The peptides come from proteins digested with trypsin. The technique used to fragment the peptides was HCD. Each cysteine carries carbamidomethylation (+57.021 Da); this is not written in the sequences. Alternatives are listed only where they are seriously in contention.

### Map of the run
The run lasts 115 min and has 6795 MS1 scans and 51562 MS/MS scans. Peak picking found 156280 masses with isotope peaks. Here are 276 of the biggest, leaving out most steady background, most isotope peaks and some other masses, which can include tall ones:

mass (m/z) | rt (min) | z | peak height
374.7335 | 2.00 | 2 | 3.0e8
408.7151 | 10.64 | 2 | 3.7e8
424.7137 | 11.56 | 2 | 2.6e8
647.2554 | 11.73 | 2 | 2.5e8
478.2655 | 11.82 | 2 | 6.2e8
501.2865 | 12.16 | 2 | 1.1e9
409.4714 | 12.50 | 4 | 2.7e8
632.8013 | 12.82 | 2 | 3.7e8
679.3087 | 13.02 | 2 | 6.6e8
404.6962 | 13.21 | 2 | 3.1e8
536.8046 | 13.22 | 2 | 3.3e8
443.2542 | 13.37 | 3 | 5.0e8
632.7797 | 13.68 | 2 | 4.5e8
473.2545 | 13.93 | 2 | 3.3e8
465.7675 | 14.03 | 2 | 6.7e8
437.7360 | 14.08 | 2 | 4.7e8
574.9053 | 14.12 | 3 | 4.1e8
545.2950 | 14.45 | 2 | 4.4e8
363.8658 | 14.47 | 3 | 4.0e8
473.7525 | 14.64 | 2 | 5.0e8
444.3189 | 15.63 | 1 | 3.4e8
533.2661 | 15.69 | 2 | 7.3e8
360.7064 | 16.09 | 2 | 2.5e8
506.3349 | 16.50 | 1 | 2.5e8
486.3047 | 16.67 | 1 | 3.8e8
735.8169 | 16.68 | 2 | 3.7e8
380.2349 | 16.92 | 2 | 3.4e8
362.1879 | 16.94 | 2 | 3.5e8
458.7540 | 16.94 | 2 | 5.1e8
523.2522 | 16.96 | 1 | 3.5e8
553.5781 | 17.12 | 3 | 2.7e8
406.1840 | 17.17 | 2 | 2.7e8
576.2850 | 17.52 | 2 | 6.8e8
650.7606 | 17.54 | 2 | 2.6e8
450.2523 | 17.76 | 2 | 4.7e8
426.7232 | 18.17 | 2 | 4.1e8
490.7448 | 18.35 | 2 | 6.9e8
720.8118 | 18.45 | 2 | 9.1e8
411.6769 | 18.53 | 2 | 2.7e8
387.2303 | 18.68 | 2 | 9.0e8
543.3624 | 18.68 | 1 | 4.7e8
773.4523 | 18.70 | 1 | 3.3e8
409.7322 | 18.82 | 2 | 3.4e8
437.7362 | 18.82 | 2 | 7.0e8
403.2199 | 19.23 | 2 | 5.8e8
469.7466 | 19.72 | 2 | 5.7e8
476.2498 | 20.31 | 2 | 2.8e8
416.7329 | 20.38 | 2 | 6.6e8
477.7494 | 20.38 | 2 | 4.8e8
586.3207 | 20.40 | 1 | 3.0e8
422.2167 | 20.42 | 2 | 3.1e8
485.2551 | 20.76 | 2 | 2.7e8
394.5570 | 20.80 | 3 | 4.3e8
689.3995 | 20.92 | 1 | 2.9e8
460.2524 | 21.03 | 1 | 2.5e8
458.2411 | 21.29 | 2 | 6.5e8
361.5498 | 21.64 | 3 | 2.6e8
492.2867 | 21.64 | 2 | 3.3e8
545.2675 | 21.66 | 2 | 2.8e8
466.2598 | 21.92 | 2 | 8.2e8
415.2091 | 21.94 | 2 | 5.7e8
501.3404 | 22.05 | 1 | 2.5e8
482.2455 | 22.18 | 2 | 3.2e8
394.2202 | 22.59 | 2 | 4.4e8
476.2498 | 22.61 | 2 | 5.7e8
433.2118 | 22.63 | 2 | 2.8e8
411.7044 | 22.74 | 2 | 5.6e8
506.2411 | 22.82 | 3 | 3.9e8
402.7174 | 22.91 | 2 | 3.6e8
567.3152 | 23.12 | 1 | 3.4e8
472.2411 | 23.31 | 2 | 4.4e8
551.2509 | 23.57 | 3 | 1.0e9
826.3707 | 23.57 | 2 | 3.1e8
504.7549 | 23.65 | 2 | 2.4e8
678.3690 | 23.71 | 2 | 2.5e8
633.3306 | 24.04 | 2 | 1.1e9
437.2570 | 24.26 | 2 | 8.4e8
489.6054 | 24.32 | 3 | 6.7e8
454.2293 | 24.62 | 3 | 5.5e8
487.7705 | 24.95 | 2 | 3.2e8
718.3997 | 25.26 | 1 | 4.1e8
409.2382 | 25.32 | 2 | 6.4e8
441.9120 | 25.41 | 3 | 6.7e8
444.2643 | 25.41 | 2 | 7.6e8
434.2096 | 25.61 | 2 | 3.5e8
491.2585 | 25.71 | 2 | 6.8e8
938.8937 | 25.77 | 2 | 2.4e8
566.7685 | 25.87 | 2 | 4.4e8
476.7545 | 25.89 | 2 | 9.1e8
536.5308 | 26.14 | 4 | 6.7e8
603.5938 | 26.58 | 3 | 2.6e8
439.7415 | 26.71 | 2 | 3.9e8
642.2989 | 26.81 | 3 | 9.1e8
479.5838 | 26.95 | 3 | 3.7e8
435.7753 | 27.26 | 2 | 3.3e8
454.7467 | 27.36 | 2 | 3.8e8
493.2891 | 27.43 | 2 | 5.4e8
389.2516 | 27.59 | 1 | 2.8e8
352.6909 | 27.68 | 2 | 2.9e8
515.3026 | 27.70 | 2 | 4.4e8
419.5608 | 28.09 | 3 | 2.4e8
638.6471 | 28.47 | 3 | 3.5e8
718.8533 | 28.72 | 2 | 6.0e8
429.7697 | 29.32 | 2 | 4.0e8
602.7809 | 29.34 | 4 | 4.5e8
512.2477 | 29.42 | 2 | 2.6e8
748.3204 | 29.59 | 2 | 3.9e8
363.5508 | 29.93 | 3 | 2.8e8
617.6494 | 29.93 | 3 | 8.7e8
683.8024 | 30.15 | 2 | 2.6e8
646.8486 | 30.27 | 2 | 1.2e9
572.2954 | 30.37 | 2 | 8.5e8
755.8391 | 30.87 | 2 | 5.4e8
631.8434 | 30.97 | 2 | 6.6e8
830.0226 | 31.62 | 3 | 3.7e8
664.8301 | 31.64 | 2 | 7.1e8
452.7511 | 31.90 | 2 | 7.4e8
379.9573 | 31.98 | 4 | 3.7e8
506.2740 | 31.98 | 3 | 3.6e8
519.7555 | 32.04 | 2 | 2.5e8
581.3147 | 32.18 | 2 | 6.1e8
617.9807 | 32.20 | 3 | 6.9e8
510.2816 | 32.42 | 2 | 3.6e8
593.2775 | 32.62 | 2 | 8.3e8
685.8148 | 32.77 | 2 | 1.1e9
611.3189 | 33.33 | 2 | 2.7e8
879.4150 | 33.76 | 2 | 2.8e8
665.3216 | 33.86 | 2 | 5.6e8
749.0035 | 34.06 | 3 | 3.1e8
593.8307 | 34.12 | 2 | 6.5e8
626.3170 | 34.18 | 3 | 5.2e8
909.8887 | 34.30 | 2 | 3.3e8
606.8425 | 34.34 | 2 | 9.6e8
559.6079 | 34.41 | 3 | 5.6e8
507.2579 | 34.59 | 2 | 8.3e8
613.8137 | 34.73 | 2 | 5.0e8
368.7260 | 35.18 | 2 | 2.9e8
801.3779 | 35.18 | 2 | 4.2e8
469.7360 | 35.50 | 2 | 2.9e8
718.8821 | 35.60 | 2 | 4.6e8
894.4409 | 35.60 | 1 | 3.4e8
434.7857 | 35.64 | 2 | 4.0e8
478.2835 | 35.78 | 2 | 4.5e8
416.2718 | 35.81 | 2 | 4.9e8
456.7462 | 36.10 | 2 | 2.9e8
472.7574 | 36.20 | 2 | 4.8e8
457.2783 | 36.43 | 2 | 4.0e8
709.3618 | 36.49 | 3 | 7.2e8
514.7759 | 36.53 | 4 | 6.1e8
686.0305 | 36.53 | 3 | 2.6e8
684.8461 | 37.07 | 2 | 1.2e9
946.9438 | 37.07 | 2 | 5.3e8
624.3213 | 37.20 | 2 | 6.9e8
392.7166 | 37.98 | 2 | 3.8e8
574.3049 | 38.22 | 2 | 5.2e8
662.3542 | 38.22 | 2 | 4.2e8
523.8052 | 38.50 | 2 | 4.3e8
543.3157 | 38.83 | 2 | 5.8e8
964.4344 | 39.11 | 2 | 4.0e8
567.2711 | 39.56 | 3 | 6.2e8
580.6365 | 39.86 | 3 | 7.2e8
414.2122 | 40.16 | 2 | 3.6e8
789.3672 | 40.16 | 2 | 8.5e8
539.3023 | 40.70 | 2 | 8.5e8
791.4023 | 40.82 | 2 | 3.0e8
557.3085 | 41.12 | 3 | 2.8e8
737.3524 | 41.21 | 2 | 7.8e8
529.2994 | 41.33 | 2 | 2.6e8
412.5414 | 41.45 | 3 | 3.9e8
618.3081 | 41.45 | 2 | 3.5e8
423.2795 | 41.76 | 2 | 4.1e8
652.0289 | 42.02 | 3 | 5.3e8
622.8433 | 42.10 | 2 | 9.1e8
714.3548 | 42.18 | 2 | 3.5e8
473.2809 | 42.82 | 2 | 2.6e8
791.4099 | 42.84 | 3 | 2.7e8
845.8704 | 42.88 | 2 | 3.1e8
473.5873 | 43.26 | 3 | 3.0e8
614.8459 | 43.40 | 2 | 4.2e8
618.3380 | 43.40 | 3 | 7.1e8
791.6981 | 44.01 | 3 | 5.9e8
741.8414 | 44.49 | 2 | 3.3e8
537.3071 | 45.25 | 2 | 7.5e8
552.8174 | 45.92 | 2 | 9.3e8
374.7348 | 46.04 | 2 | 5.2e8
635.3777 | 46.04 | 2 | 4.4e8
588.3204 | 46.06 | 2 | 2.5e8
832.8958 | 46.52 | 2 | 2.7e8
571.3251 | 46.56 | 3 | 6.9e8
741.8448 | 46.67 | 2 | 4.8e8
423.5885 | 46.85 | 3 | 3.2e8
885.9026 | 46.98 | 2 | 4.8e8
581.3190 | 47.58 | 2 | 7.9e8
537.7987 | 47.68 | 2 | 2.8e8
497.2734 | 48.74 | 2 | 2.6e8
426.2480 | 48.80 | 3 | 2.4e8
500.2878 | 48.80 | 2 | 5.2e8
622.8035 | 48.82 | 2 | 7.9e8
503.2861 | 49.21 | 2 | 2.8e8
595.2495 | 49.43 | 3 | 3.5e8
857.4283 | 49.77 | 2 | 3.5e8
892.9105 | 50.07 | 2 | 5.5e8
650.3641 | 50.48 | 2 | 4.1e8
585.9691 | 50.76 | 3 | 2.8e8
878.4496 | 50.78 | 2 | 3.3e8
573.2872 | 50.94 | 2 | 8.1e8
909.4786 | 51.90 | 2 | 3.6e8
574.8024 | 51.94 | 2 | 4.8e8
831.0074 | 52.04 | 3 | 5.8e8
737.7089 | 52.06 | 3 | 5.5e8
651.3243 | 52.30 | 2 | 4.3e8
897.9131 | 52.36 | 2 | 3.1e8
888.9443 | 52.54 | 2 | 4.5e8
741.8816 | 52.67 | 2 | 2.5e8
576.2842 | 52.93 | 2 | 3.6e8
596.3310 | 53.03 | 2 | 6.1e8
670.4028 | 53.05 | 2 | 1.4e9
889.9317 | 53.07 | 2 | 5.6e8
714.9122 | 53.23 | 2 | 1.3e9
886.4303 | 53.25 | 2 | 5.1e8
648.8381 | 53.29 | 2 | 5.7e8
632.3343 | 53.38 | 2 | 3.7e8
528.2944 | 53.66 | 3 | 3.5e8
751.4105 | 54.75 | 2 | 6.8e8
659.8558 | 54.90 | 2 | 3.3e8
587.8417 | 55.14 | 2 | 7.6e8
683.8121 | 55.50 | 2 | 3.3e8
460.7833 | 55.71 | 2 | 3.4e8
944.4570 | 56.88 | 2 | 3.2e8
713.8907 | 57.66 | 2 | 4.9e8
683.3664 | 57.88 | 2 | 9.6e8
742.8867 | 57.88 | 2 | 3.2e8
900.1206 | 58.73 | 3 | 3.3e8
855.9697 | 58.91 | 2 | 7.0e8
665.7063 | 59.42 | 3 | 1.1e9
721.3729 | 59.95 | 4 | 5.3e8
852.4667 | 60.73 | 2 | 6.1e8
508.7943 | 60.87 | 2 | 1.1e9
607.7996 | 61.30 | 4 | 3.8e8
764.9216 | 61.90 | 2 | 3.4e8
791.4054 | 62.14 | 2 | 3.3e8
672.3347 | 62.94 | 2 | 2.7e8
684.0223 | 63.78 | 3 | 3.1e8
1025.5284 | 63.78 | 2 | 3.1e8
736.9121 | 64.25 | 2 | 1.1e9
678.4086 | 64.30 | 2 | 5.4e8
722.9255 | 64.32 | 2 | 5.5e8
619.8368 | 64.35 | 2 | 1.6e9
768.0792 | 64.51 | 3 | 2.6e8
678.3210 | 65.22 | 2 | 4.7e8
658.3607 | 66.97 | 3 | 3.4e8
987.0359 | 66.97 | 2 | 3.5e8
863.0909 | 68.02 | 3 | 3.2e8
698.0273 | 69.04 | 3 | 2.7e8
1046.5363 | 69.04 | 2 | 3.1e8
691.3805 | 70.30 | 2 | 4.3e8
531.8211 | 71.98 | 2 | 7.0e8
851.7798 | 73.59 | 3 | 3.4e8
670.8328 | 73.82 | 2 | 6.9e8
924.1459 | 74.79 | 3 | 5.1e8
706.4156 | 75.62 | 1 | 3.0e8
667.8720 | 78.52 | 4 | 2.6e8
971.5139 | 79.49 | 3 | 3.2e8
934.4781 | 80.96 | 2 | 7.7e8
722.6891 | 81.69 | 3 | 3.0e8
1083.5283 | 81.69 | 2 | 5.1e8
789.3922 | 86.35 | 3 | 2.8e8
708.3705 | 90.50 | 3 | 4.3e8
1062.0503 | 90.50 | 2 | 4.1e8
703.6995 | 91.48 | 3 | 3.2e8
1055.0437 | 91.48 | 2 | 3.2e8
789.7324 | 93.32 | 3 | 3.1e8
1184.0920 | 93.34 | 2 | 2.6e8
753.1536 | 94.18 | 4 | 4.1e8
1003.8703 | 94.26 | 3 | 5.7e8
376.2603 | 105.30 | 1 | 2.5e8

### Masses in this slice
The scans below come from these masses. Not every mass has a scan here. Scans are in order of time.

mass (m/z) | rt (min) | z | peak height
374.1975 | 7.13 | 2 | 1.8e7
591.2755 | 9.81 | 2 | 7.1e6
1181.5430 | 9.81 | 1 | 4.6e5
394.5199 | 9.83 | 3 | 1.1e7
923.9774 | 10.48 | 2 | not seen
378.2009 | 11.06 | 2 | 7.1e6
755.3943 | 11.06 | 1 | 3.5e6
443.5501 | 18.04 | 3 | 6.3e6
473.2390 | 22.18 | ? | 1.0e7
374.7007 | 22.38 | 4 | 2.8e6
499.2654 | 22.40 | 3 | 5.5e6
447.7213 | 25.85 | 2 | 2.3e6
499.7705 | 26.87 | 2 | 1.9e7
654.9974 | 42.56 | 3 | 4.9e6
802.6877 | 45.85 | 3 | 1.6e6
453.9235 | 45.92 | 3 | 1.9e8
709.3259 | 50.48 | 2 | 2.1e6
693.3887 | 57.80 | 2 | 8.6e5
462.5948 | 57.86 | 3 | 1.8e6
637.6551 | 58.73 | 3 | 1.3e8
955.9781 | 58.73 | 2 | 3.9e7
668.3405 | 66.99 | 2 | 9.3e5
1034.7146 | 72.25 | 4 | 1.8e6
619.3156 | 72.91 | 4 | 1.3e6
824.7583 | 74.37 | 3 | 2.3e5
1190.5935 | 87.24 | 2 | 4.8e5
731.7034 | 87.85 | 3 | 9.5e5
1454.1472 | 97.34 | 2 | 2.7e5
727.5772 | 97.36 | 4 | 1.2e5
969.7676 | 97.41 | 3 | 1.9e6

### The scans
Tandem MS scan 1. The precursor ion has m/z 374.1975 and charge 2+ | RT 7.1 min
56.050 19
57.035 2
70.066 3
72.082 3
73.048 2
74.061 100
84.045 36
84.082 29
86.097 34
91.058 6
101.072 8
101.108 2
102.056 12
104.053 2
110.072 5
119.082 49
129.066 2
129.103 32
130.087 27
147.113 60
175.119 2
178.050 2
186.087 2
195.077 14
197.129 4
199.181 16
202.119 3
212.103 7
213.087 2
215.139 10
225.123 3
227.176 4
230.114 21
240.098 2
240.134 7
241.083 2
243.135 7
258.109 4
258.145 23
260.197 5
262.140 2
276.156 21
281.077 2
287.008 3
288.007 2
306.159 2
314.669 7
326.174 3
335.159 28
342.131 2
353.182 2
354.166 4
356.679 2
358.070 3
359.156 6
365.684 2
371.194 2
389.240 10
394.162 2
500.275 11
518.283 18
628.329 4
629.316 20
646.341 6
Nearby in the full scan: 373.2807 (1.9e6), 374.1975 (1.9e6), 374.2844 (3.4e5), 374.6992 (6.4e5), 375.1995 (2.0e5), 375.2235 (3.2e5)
Labelled peaks: 84.045: imm E-H2O | 84.082: imm K-NH3 | 86.097: imm L/I | 101.108: imm K | 102.056: imm E | 129.103: y1-H2O | 130.087: y1-NH3 | 147.113: y1 | 202.119: a3 | 212.103: b3-H2O | 230.114: b3 | 260.197: y2 | 359.156: b4 | 365.684: prec-NH3++ | 389.240: y3 | 500.275: y4-H2O | 518.283: y4
Candidates, best first: {"SAAEELK": "50%", "SAAELEK": "5%", "anything else": "45%"}
Another sequence also explains some of the peaks.

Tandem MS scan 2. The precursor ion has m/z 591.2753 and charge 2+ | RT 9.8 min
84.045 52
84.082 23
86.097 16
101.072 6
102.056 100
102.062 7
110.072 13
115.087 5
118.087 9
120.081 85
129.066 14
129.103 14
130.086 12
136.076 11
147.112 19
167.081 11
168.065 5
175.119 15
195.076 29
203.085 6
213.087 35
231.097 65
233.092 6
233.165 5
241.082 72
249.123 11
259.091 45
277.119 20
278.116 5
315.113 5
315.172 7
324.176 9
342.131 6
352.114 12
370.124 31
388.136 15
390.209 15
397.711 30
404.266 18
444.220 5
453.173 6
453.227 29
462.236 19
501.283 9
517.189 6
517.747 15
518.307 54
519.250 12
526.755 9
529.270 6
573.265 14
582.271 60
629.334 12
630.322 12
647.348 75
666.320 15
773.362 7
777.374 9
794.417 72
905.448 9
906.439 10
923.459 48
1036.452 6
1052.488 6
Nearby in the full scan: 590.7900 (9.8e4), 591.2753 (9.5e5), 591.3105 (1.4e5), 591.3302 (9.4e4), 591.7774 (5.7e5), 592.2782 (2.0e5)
Labelled peaks: 84.045: imm E-H2O | 84.082: imm K-NH3 | 102.056: a1 | 120.081: imm F | 129.103: y1-H2O | 130.086: y1-NH3 | 147.112: y1 | 231.097: a2 | 241.082: b2-H2O | 249.123: internal-EF-CO | 259.091: b2 | 277.119: internal-EF | 315.172: y5-H2O++ | 324.176: y5++ | 370.124: b3-H2O | 388.136: b3 | 397.711: y6++ | 404.266: y3 | 453.227: y7-H2O++ | 462.236: y7++ | 501.283: y4-NH3 | 517.189: b4-H2O | 517.747: y8-H2O++ | 518.307: y4 | 526.755: y8++ | 582.271: prec-H2O++ | 629.334: y5-H2O | 630.322: y5-NH3 | 647.348: y5 | 794.417: y6 | 905.448: y7-H2O | 906.439: y7-NH3 | 923.459: y7 | 1052.488: y8
Candidates, best first: {"EEEFENTRK": "99%"}

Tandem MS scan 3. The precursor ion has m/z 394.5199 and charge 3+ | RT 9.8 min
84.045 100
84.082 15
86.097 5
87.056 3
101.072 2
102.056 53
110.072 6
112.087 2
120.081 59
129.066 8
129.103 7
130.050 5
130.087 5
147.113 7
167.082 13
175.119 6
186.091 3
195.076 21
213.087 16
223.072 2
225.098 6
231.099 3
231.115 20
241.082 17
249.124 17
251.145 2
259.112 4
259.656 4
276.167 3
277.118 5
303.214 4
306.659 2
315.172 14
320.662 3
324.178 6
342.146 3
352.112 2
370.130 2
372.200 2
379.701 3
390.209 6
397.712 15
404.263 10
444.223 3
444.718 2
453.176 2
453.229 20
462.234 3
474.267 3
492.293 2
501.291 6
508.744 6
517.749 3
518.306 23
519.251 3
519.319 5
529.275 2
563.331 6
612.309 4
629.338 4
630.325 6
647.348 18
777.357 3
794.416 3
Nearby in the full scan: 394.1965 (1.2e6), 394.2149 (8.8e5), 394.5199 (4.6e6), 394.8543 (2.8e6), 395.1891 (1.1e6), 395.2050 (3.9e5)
The same neutral mass as scan 2, at another charge and at about the same time. The peaks in common include that scan's y1, y3, y4, y5, y5++, y6, y6++ and y7++.
Labelled peaks: 84.045: imm E-H2O | 84.082: imm K-NH3 | 87.056: imm N | 102.056: a1 | 112.087: imm R-NH3 | 120.081: imm F | 129.103: y1-H2O | 130.087: y1-NH3 | 147.113: y1 | 231.099: a2 | 241.082: b2-H2O | 249.124: internal-EF-CO | 251.145: y4-NH3++ | 259.656: y4++ | 277.118: internal-EF | 303.214: y2 | 315.172: y5-H2O++ | 324.178: y5++ | 372.200: internal-NTR | 397.712: y6++ | 404.263: y3 | 453.229: y7-H2O++ | 462.234: y7++ | 517.749: y8-H2O++ | 518.306: y4 | 629.338: y5-H2O | 630.325: y5-NH3 | 647.348: y5 | 794.416: y6
Candidates, best first: {"EEEFENTRK": "99%"}

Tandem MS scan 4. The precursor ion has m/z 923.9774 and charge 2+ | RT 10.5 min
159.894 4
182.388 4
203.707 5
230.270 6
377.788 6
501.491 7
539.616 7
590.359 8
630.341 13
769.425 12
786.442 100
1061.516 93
Labelled peaks: 1061.516: y9
Candidates, best first: {"VDDKDVLVEVELEESK picked at isotope +1": "40%", "anything else": "60%"}

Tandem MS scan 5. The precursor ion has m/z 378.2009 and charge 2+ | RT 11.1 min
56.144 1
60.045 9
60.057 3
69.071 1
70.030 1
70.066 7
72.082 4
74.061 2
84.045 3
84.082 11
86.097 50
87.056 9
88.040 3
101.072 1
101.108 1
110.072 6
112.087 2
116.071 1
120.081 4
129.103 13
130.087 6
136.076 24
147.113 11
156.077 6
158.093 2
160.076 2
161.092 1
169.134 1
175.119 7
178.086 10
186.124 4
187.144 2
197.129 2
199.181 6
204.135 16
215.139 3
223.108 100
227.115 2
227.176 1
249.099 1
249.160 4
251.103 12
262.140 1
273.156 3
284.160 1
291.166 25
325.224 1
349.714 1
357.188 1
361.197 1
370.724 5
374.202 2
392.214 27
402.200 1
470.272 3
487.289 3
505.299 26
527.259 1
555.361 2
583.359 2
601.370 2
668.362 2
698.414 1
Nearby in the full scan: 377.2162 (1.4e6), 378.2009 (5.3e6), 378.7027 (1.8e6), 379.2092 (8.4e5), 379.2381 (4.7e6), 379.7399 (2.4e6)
Labelled peaks: 60.045: a1 | 74.061: imm T | 84.082: imm K-NH3 | 86.097: imm L/I | 101.108: imm K | 129.103: y1-H2O | 130.087: y1-NH3 | 136.076: imm Y | 147.113: y1 | 186.124: y2-H2O | 187.144: internal-IT-CO | 197.129: internal-IT-H2O | 204.135: y2 | 215.139: internal-IT | 223.108: a2 | 251.103: b2 | 273.156: y3-H2O | 291.166: y3 | 374.202: y4-H2O | 392.214: y4 | 487.289: y5-H2O | 505.299: y5 | 668.362: y6
Candidates, best first: {"SYITSGK": "99%"}

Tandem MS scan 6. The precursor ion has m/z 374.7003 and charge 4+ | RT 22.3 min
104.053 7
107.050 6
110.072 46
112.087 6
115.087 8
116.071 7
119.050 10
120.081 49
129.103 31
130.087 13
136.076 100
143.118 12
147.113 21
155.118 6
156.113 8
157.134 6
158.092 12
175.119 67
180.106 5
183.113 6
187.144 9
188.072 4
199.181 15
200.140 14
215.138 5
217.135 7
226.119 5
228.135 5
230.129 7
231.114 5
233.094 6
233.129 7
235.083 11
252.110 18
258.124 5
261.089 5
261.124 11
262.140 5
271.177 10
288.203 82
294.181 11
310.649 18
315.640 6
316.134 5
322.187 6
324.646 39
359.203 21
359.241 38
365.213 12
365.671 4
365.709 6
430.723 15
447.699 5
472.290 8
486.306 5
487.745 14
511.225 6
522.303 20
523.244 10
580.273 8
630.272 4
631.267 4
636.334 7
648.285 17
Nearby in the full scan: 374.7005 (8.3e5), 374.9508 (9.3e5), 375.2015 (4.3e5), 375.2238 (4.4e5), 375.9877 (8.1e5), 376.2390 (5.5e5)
Labelled peaks: 110.072: imm H | 112.087: imm R-NH3 | 136.076: imm Y | 158.092: y1-NH3 | 175.119: y1 | 200.140: internal-LN-CO | 228.135: internal-LN | 235.083: b2-NH3 | 252.110: b2 | 271.177: y2-NH3 | 288.203: y2 | 315.640: b6-H2O++ | 316.134: b6-NH3++ | 324.646: b6++ | 359.241: y3 | 365.671: b7-NH3++ | 430.723: b8++ | 487.745: b9++ | 511.225: b5 | 522.303: y4 | 630.272: b6-H2O | 648.285: b6
Candidates, best first: {"NHTGTHVLNYALR": "99%"}

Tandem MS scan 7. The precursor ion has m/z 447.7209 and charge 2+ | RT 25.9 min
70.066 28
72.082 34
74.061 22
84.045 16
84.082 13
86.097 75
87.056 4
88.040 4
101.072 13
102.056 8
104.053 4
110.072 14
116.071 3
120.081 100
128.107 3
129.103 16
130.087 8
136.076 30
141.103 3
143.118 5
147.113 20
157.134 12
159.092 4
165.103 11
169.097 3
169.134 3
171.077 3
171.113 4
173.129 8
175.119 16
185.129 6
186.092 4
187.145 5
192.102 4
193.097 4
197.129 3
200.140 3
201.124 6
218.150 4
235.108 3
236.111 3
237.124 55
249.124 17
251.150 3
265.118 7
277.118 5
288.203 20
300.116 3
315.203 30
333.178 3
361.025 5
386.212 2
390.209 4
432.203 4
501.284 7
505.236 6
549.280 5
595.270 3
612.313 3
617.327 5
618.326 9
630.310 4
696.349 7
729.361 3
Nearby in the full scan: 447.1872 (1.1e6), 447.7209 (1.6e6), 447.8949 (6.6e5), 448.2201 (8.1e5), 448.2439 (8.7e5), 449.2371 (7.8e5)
Labelled peaks: 70.066: imm P | 74.061: a1 | 84.045: imm E-H2O | 84.082: imm K-NH3 | 102.056: imm E | 129.103: y1-H2O | 130.087: y1-NH3 | 136.076: imm Y | 147.113: y1 | 159.092: imm W | 200.140: y2-H2O | 201.124: y2-NH3 | 218.150: y2 | 237.124: a2 | 265.118: b2 | 315.203: y3 | 501.284: y4 | 612.313: y5-H2O
Candidates, best first: {"TYEWPAK": "90%", "FEIDASGR": "10%"}
Another sequence also explains some of the peaks.

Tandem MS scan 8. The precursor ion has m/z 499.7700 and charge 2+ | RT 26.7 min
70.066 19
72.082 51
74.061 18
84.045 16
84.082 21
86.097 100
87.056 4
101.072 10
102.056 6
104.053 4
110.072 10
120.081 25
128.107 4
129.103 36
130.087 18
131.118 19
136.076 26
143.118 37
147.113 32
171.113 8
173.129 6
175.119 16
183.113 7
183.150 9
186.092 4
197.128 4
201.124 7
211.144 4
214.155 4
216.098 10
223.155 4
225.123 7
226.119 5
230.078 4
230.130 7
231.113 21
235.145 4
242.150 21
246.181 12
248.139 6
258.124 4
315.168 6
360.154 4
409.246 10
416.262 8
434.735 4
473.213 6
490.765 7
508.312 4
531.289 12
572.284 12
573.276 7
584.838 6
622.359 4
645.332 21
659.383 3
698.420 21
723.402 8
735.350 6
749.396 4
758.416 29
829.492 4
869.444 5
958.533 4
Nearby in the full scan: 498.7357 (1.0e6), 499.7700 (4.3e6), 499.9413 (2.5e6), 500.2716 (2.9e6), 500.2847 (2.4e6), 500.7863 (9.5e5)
Labelled peaks: 72.082: imm V | 74.061: imm T | 84.045: imm Q-NH3 | 84.082: imm K-NH3 | 87.056: imm N | 101.072: a1 | 120.081: imm F | 129.103: y1-H2O | 130.087: y1-NH3 | 136.076: imm Y | 147.113: y1 | 246.181: y2 | 248.139: a2 | 258.124: b2-H2O | 315.168: internal-TNV | 360.154: b3-NH3 | 409.246: y3 | 473.213: b4-H2O | 490.765: prec-H2O++ | 508.312: y4 | 572.284: b5-H2O | 622.359: y5 | 723.402: y6 | 735.350: b6-H2O
Candidates, best first: {"QFTNVYVK": "99%"}
Probable co-eluting peptide: LQIGGDIQR (2+), giving 175.119: y1 | 242.150: b2 | 416.262: y3 | 531.289: y4 | 645.332: y6 | 758.416: y7

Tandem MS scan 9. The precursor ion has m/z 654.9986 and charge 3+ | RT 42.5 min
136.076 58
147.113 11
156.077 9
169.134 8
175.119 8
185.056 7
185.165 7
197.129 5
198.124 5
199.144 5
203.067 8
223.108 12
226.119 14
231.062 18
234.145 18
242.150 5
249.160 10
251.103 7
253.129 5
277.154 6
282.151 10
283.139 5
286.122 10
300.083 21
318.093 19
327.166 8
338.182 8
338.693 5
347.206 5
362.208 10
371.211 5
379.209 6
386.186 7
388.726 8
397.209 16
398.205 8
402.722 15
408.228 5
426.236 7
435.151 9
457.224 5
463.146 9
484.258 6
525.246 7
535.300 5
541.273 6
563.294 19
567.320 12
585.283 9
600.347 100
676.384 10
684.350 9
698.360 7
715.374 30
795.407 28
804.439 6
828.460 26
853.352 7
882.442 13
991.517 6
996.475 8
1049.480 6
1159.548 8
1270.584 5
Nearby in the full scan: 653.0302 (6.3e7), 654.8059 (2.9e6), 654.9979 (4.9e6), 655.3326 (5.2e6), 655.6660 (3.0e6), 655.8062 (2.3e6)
Labelled peaks: 136.076: imm Y | 147.113: y1 | 198.124: a2 | 223.108: internal-YS-CO | 226.119: b2 | 234.145: y2 | 242.150: internal-LQ | 249.160: internal-LY-CO | 251.103: internal-YS | 277.154: internal-LY | 282.151: b5++ | 286.122: internal-PMG | 327.166: b3 | 338.182: internal-TVH | 338.693: b6++ | 379.209: internal-HLQ | 397.209: y3 | 398.205: y7++ | 402.722: b7++ | 408.228: b4-H2O | 426.236: b4 | 484.258: b8++ | 535.300: a5 | 541.273: b9++ | 563.294: b5 | 567.320: y5 | 676.384: b6 | 698.360: y6 | 795.407: y7 | 804.439: b7 | 882.442: y8 | 996.475: y9 | 1159.548: y10 | 1270.584: y11-NH3
Candidates, best first: {"PQTVHLQYNSPMGLYSK": "99%"}

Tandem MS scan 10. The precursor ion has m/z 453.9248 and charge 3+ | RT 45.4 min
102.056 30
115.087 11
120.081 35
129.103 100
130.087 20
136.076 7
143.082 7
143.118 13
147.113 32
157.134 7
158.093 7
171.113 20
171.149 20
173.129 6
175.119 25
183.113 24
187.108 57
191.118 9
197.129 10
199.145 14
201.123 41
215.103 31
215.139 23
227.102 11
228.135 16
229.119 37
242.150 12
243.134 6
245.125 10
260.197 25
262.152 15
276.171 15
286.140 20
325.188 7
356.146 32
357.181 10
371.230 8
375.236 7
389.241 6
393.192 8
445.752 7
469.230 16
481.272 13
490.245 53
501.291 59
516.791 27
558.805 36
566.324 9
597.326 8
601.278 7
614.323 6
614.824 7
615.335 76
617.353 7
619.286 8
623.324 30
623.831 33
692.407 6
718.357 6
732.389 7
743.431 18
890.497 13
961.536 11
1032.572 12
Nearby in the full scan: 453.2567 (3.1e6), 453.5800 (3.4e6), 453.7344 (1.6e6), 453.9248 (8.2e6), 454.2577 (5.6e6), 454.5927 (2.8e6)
Labelled peaks: 102.056: imm E | 120.081: imm F | 129.103: y1-H2O | 130.087: y1-NH3 | 147.113: y1 | 201.123: a2 | 229.119: b2 | 242.150: internal-VAA | 260.197: y2 | 286.140: internal-DVA | 356.146: internal-PEE | 371.230: y3-H2O | 389.241: y3 | 445.752: y7++ | 469.230: internal-PEEL | 481.272: y8++ | 516.791: y9++ | 566.324: y10++ | 597.326: y5-H2O | 615.335: y5 | 743.431: y6 | 890.497: y7 | 961.536: y8 | 1032.572: y9
Candidates, best first: {"LDVAAFKPEELK": "99%"}
Probable co-eluting peptide: VVVQLTVEPMSR (3+), giving 175.119: y1 | 199.145: b2 | 262.152: y2 | 393.192: y3 | 490.245: y4 | 619.286: y5 | 718.357: y6

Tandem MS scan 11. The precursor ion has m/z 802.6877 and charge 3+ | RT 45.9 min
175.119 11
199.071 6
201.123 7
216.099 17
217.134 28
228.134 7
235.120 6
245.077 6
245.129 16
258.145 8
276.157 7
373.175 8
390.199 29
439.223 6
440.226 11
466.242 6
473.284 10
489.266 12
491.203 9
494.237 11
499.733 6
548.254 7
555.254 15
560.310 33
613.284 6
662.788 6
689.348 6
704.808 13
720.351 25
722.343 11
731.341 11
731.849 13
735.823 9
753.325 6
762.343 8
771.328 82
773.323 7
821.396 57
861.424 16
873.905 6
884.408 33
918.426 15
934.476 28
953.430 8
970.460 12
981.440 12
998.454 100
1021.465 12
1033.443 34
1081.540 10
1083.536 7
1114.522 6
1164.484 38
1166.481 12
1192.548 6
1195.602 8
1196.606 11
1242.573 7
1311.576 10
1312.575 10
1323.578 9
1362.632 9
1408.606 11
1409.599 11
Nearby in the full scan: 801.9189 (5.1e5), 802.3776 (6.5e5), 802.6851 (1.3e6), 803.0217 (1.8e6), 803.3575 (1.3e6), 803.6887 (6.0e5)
Labelled peaks: 217.134: internal-PF-CO | 228.134: internal-LN | 245.129: internal-PF | 258.145: y2-H2O | 276.157: y2 | 373.175: y3-NH3 | 390.199: y3 | 440.226: b4 | 489.266: y4 | 499.733: b9++ | 548.254: b10++ | 555.254: b5 | 560.310: y5 | 613.284: b11-NH3++ | 689.348: y6 | 704.808: y12++ | 735.823: b13-H2O++ | 753.325: b7-H2O | 771.328: b7 | 884.408: b8 | 918.426: y8 | 970.460: a9 | 981.440: b9-NH3 | 998.454: b9 | 1033.443: y9 | 1164.484: y10 | 1242.573: b11 | 1408.606: y12 | 1409.599: y12 13C
Candidates, best first: {"RPADDTDLNPFMDDNEAVNEK": "99%"}
Probable co-eluting peptide: ADGIHPNGVCSTNFLTCSGGIAR (3+), giving 175.119: y1 | 473.284: y5 | 494.237: b5 | 720.351: y7 | 821.396: y8 | 861.424: b9 | 934.476: y9 | 1323.578: b13

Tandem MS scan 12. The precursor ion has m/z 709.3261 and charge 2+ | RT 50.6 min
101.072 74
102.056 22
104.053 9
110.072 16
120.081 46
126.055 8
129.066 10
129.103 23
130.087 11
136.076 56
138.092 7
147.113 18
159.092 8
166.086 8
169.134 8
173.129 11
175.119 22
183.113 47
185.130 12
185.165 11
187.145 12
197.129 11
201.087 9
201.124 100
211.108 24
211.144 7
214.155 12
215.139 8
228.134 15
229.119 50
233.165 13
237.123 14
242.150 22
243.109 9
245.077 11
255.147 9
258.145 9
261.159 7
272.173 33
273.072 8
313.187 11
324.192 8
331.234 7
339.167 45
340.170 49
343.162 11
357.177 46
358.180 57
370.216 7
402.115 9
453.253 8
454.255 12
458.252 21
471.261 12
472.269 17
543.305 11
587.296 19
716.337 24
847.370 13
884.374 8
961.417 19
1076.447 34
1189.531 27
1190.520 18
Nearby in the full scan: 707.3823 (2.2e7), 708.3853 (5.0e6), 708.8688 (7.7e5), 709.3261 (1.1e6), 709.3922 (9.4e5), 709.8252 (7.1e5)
Labelled peaks: 102.056: a1 | 104.053: imm M | 159.092: imm W | 175.119: y1 | 201.124: a2 | 211.108: b2-H2O | 229.119: b2 | 255.147: y2-NH3 | 272.173: y2 | 324.192: b3-H2O | 343.162: internal-LDN | 458.252: y3 | 587.296: y4 | 716.337: y5 | 847.370: y6 | 961.417: y7 | 1076.447: y8 | 1189.531: y9
Candidates, best first: {"EVLDNMEEWPR": "99%"}

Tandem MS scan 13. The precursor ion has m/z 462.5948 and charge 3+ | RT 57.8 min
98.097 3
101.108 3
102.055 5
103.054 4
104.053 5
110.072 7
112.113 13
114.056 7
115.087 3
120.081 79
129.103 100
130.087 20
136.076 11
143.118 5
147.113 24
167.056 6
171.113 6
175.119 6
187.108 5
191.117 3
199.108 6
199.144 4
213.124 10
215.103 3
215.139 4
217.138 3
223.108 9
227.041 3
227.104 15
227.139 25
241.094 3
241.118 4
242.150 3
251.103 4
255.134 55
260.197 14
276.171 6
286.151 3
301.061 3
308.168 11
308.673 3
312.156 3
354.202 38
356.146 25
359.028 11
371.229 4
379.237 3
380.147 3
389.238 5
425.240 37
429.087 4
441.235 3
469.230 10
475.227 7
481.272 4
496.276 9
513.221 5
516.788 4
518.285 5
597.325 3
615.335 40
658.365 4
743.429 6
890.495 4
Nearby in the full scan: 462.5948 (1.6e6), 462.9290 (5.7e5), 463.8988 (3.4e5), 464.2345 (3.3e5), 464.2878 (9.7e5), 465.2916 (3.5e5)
Against scan 10, this peptide measures about 26.01 Da heavier. Recurring here: that scan's y1, y2, y3, y5, y6, y7, y8++ and y9++. Moved by the same mass: that scan's b2 to 255.134.
Labelled peaks: 101.108: imm K | 102.055: imm E | 112.113: a1 | 120.081: imm F | 129.103: y1-H2O | 130.087: y1-NH3 | 143.118: internal-VA-CO | 147.113: y1 | 171.113: internal-VA | 187.108: internal-DV-CO | 199.108: internal-PE-CO | 215.103: internal-DV | 227.104: internal-PE | 227.139: a2 | 242.150: internal-VAA | 255.134: b2 | 260.197: y2 | 276.171: internal-FK | 308.168: y5++ | 354.202: b3 | 356.146: internal-PEE | 371.229: y3-H2O | 389.238: y3 | 425.240: b4 | 469.230: internal-PEEL | 481.272: y8++ | 496.276: b5 | 516.788: y9++ | 518.285: y4 | 597.325: y5-H2O | 615.335: y5 | 743.429: y6 | 890.495: y7
Candidates, best first: {"(+26.02)-LDVAAFKPEELK": "90%"}

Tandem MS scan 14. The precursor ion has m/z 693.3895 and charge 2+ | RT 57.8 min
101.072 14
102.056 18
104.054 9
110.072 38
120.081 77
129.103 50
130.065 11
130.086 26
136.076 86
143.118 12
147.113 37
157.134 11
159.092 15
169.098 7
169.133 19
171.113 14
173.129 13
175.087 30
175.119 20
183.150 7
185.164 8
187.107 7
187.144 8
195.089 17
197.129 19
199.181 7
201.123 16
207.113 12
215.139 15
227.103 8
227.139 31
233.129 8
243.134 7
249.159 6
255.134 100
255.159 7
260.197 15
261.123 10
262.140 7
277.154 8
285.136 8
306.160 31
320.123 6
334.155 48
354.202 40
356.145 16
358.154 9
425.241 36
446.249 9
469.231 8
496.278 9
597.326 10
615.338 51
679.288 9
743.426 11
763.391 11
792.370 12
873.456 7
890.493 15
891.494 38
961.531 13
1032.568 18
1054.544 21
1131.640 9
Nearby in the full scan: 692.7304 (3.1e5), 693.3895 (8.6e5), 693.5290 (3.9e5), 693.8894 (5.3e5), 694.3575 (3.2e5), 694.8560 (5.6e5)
The same neutral mass as scan 13, in a different charge state and at about the same time. Shared peaks include scan 13's b3, b4, b5, y1, y2, y5, y6 and y7.
Labelled peaks: 102.056: imm E | 120.081: imm F | 129.103: y1-H2O | 130.086: y1-NH3 | 147.113: y1 | 227.139: a2 | 255.134: b2 | 260.197: y2 | 354.202: b3 | 356.145: internal-PEE | 425.241: b4 | 469.231: internal-PEEL | 496.278: b5 | 597.326: y5-H2O | 615.338: y5 | 743.426: y6 | 873.456: y7-NH3 | 890.493: y7 | 961.531: y8 | 1032.568: y9 | 1131.640: y10
Candidates, best first: {"(+26.02)-LDVAAFKPEELK": "90%"}

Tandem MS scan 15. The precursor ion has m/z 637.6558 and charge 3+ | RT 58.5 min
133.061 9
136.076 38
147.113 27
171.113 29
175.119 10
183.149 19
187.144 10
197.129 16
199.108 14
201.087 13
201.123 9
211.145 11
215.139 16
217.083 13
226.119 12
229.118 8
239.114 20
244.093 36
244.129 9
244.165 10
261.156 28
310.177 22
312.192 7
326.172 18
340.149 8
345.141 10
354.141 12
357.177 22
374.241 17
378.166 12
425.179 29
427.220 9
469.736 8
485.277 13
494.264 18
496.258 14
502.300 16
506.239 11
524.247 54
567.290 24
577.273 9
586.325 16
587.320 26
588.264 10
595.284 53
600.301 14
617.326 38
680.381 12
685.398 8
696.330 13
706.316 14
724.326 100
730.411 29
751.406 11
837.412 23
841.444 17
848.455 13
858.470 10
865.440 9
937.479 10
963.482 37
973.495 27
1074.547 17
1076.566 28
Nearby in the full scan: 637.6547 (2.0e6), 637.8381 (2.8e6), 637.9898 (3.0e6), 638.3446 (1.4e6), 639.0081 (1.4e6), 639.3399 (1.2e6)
Labelled peaks: 147.113: y1 | 171.113: internal-AV | 187.144: internal-LT-CO | 197.129: internal-LT-H2O | 201.087: internal-AE | 201.123: internal-LD-CO | 215.139: internal-LT | 217.083: internal-TD | 229.118: internal-LD | 239.114: b2 | 244.093: internal-DQ | 244.129: y2-NH3 | 261.156: y2 | 345.141: internal-TDQ | 354.141: b3 | 357.177: internal-DQL | 374.241: y3 | 425.179: b4 | 469.736: b9++ | 485.277: y4-NH3 | 502.300: y4 | 506.239: b5-H2O | 524.247: b5 | 567.290: a6 | 577.273: b6-H2O | 595.284: b6 | 600.301: y5-NH3 | 617.326: y5 | 696.330: b13-H2O++ | 706.316: b7-H2O | 724.326: b7 | 730.411: y6 | 837.412: b8 | 841.444: y7-NH3 | 858.470: y7 | 973.495: y8 | 1074.547: y9
Candidates, best first: {"HTDAVAELTDQLDQLNK": "99%"}

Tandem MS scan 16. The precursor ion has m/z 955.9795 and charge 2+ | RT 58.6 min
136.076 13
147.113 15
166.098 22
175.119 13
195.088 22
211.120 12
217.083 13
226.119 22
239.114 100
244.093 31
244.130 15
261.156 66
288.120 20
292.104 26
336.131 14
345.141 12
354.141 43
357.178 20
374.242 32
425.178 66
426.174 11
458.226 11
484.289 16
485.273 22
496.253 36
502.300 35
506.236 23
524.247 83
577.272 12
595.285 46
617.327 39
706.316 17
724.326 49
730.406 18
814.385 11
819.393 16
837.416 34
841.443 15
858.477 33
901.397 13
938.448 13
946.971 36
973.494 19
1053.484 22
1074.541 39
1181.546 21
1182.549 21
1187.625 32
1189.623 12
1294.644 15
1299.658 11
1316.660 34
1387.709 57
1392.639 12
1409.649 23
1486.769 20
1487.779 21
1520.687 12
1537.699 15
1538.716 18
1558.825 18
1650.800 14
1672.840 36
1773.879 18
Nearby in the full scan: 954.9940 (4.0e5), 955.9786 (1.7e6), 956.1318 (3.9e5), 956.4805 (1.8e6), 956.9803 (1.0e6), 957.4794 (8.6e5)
Same neutral mass as scan 15, at another charge and at about the same time. Recurring here: that scan's y2, y3, y4, y5, y6, y7, y8 and y9.
Labelled peaks: 147.113: y1 | 211.120: a2 | 217.083: internal-TD | 239.114: b2 | 244.093: internal-DQ | 244.130: y2-NH3 | 261.156: y2 | 288.120: internal-TDA | 336.131: b3-H2O | 345.141: internal-TDQ | 354.141: b3 | 357.178: internal-DQL | 374.242: y3 | 425.178: b4 | 458.226: internal-LTDQ | 484.289: y4-H2O | 485.273: y4-NH3 | 496.253: a5 | 502.300: y4 | 506.236: b5-H2O | 524.247: b5 | 577.272: b6-H2O | 595.285: b6 | 617.327: y5 | 706.316: b7-H2O | 724.326: b7 | 730.406: y6 | 819.393: b8-H2O | 837.416: b8 | 841.443: y7-NH3 | 858.477: y7 | 938.448: b9 | 946.971: prec-H2O++ | 973.494: y8 | 1053.484: b10 | 1074.541: y9 | 1181.546: b11 | 1182.549: b11 13C | 1187.625: y10 | 1294.644: b12 | 1299.658: y11-NH3 | 1316.660: y11 | 1387.709: y12 | 1392.639: b13-NH3 | 1409.649: b13 | 1486.769: y13 | 1487.779: y13 13C | 1520.687: b14-NH3 | 1537.699: b14 | 1650.800: b15 | 1672.840: y15 | 1773.879: y16
Candidates, best first: {"HTDAVAELTDQLDQLNK": "99%"}

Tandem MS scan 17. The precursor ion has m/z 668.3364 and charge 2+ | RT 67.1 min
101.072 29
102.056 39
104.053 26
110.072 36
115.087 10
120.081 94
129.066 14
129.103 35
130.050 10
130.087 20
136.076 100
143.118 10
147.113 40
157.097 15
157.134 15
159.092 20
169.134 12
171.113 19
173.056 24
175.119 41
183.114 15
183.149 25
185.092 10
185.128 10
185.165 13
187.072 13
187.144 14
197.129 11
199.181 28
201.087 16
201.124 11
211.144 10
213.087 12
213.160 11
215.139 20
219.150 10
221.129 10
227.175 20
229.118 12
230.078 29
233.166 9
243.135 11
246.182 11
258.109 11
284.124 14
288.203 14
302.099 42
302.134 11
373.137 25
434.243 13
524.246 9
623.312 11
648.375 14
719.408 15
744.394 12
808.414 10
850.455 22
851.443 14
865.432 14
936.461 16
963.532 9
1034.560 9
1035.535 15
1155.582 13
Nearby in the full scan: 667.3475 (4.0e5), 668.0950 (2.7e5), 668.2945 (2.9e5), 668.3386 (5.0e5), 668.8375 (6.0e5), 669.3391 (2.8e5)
Labelled peaks: 102.056: imm E | 104.053: imm M | 129.103: y1-H2O | 130.087: y1-NH3 | 147.113: y1 | 173.056: b2 | 246.182: y2 | 258.109: internal-GEA | 302.099: b3 | 373.137: b4 | 434.243: y4 | 648.375: y6 | 719.408: y7 | 850.455: y8 | 963.532: y9
Candidates, best first: {"DGEALMALTGMVK": "99%"}

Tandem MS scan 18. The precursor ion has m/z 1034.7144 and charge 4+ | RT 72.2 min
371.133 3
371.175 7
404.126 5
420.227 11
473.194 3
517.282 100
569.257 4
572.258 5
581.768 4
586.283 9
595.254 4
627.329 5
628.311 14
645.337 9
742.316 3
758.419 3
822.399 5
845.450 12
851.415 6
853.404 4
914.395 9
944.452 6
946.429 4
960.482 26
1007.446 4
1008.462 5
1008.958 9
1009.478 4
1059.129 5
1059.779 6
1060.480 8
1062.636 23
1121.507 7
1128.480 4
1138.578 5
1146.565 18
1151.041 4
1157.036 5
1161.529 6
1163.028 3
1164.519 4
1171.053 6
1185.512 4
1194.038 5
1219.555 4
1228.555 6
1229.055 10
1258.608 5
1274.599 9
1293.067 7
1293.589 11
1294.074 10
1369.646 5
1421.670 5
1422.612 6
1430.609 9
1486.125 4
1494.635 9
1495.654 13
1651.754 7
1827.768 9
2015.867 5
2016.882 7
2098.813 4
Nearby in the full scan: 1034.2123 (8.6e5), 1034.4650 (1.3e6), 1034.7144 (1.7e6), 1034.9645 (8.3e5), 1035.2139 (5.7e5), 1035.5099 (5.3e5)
Labelled peaks: 371.175: internal-PCI | 404.126: internal-CDQ | 420.227: y3 | 473.194: b4 | 517.282: y4 | 569.257: b5-NH3 | 572.258: b10-H2O++ | 586.283: b5 | 628.311: y5-NH3 | 645.337: y5 | 758.419: y6 | 845.450: y7 | 946.429: b8 | 960.482: y8 | 1008.462: b17++ | 1008.958: b17++ 13C | 1060.480: b9 | 1121.507: b19++ | 1146.565: y9 | 1161.529: b10 | 1171.053: b20++ | 1219.555: b21-H2O++ | 1228.555: b21++ | 1229.055: b21++ 13C | 1274.599: b11 | 1293.067: b22++ | 1421.670: b12 | 1430.609: b24++ | 1486.125: b25-NH3++ | 1494.635: b25++
Candidates, best first: {"KDDNISCLNTLFNDVHEPEVDECDQWDSLQPCIK picked at isotope +2": "98%"}

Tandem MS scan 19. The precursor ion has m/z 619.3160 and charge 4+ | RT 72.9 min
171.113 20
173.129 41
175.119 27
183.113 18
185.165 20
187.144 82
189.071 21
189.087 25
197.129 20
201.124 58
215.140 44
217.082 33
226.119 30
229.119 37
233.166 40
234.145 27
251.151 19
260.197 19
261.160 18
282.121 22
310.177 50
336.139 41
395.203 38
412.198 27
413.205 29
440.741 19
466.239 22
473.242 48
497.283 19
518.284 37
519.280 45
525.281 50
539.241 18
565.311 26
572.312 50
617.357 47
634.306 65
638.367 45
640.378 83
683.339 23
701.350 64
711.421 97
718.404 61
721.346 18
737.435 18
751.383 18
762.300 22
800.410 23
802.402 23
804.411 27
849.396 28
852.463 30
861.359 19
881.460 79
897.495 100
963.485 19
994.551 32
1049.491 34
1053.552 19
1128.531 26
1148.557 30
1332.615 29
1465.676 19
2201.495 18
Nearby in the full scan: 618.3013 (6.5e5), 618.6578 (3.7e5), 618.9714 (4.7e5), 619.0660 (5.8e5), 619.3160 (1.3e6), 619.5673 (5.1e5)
Labelled peaks: 171.113: b2 | 234.145: y2 | 519.280: y5 | 634.306: y6 | 701.350: y21+++ | 804.411: y8 | 1049.491: y11 | 1148.557: y12
Candidates, best first: {"LGAEVTAVEFLGHVGGMGIDGEVSK picked at isotope +2": "90%"}

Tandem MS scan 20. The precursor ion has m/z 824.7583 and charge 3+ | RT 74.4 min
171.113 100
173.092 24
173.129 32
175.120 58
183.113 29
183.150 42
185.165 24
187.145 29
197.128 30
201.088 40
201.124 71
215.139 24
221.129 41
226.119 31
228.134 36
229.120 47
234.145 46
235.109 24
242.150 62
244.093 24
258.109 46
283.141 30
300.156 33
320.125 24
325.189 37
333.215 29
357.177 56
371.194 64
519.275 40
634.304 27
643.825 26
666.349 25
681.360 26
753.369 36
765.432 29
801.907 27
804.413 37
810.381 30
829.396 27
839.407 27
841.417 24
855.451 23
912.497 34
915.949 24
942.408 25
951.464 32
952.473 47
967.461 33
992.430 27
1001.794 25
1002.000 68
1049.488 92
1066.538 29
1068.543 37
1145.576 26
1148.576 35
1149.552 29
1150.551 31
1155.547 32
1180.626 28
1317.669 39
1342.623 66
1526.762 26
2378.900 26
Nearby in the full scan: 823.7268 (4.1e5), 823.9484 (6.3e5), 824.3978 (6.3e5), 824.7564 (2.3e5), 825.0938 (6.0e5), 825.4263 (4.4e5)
Labelled peaks: 171.113: b2 | 234.145: y2 | 242.150: b3 | 258.109: internal-GAE | 300.156: internal-AEV | 333.215: y3 | 357.177: internal-GAEV | 371.194: b4 | 519.275: y5 | 634.304: y6 | 801.907: y16++ | 804.413: y8 | 915.949: y18++ | 951.464: y19++ | 1002.000: y20++ | 1049.488: y11 | 1148.576: y12 | 1342.623: y14
Candidates, best first: {"LGAEVTAVEFLGHVGGMGIDGEVSK": "99%"}

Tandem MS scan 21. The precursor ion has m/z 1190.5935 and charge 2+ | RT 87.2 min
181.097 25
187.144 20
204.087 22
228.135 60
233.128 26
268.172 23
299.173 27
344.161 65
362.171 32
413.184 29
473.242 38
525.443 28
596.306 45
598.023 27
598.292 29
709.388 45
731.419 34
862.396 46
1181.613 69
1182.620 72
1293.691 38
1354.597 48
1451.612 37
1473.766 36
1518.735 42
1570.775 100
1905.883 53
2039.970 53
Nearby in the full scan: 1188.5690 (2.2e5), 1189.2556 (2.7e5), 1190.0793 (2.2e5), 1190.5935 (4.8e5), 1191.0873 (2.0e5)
Labelled peaks: 233.128: a2 | 344.161: b3-H2O | 362.171: b3 | 473.242: internal-PFLD | 596.306: y5 | 709.388: y6 | 1181.613: y10 | 1182.620: y10 13C | 1570.775: y13
Candidates, best first: {"YPTIGYNPYEPFLDIFSSQK picked at isotope +1": "45%", "YPTIGYN(+0.98)PYEPFLDIFSSQK": "40%"}
The extra dalton could be deamidation or an isotope peak.

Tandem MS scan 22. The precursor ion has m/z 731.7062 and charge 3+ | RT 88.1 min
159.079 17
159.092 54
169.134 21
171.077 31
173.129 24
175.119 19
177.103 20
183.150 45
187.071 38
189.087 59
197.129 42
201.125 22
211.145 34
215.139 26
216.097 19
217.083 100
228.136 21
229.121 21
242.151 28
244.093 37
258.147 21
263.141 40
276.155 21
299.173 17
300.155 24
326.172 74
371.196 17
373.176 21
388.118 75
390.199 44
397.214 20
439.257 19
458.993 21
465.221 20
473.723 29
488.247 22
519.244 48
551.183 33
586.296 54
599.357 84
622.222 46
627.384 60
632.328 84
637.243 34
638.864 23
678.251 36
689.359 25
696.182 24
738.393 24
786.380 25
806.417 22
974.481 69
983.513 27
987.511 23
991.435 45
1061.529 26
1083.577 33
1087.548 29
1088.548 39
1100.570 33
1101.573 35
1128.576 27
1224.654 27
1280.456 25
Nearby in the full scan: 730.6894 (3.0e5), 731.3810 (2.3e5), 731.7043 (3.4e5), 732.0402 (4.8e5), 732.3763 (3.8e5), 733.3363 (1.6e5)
Labelled peaks: 189.087: a2 | 217.083: b2 | 258.147: y2-H2O | 276.155: y2 | 299.173: internal-AIN | 300.155: internal-GEI | 373.176: y3-NH3 | 390.199: y3 | 519.244: y4 | 632.328: y5 | 637.243: b6 | 974.481: y8 | 1087.548: y9 | 1088.548: y9 13C
Candidates, best first: {"SEFSGEILTAAINEVIENEK": "90%"}

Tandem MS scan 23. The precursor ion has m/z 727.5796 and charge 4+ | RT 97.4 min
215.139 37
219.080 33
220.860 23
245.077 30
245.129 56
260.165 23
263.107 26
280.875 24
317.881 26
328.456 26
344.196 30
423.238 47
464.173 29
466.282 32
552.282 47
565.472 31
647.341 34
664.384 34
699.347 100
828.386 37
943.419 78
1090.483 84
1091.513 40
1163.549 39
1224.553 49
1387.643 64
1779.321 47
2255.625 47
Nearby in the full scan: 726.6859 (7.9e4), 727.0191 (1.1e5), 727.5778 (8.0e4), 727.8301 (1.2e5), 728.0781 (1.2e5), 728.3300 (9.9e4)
Labelled peaks: 215.139: b2 | 219.080: internal-MS | 245.077: internal-ED | 245.129: internal-FP | 423.238: y3 | 552.282: y4 | 699.347: y5 | 828.386: y6 | 943.419: y7 | 1090.483: y8 | 1387.643: y11
Candidates, best first: {"TLSEEDVMSYSMFPTVFDEFETFR": "90%"}

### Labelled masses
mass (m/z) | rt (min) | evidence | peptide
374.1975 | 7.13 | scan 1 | SAAEELK (uncertain)
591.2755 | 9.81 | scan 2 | EEEFENTRK
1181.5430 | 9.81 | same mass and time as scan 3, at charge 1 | EEEFENTRK
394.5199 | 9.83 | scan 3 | EEEFENTRK
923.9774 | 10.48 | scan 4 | VDDKDVLVEVELEESK picked at isotope +1 (only a guess)
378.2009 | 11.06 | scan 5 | SYITSGK
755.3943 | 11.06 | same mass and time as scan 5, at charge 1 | SYITSGK
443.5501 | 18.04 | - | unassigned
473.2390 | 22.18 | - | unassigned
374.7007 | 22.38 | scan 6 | NHTGTHVLNYALR
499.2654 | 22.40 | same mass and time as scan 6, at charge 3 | NHTGTHVLNYALR
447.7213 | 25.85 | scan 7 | TYEWPAK
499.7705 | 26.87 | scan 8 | QFTNVYVK
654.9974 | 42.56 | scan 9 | PQTVHLQYNSPMGLYSK
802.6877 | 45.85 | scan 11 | RPADDTDLNPFMDDNEAVNEK
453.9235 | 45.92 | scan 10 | LDVAAFKPEELK
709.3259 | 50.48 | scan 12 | EVLDNMEEWPR
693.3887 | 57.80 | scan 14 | (+26.02)-LDVAAFKPEELK
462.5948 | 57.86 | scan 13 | (+26.02)-LDVAAFKPEELK
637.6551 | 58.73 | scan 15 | HTDAVAELTDQLDQLNK
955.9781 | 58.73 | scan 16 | HTDAVAELTDQLDQLNK
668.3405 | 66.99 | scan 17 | DGEALMALTGMVK
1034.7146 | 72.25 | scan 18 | KDDNISCLNTLFNDVHEPEVDECDQWDSLQPCIK picked at isotope +2
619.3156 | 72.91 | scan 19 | LGAEVTAVEFLGHVGGMGIDGEVSK picked at isotope +2
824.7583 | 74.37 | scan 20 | LGAEVTAVEFLGHVGGMGIDGEVSK
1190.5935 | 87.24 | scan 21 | YPTIGYNPYEPFLDIFSSQK picked at isotope +1 (uncertain)
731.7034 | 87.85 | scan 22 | SEFSGEILTAAINEVIENEK
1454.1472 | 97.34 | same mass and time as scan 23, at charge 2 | TLSEEDVMSYSMFPTVFDEFETFR
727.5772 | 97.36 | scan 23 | TLSEEDVMSYSMFPTVFDEFETFR
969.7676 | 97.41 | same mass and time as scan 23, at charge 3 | TLSEEDVMSYSMFPTVFDEFETFR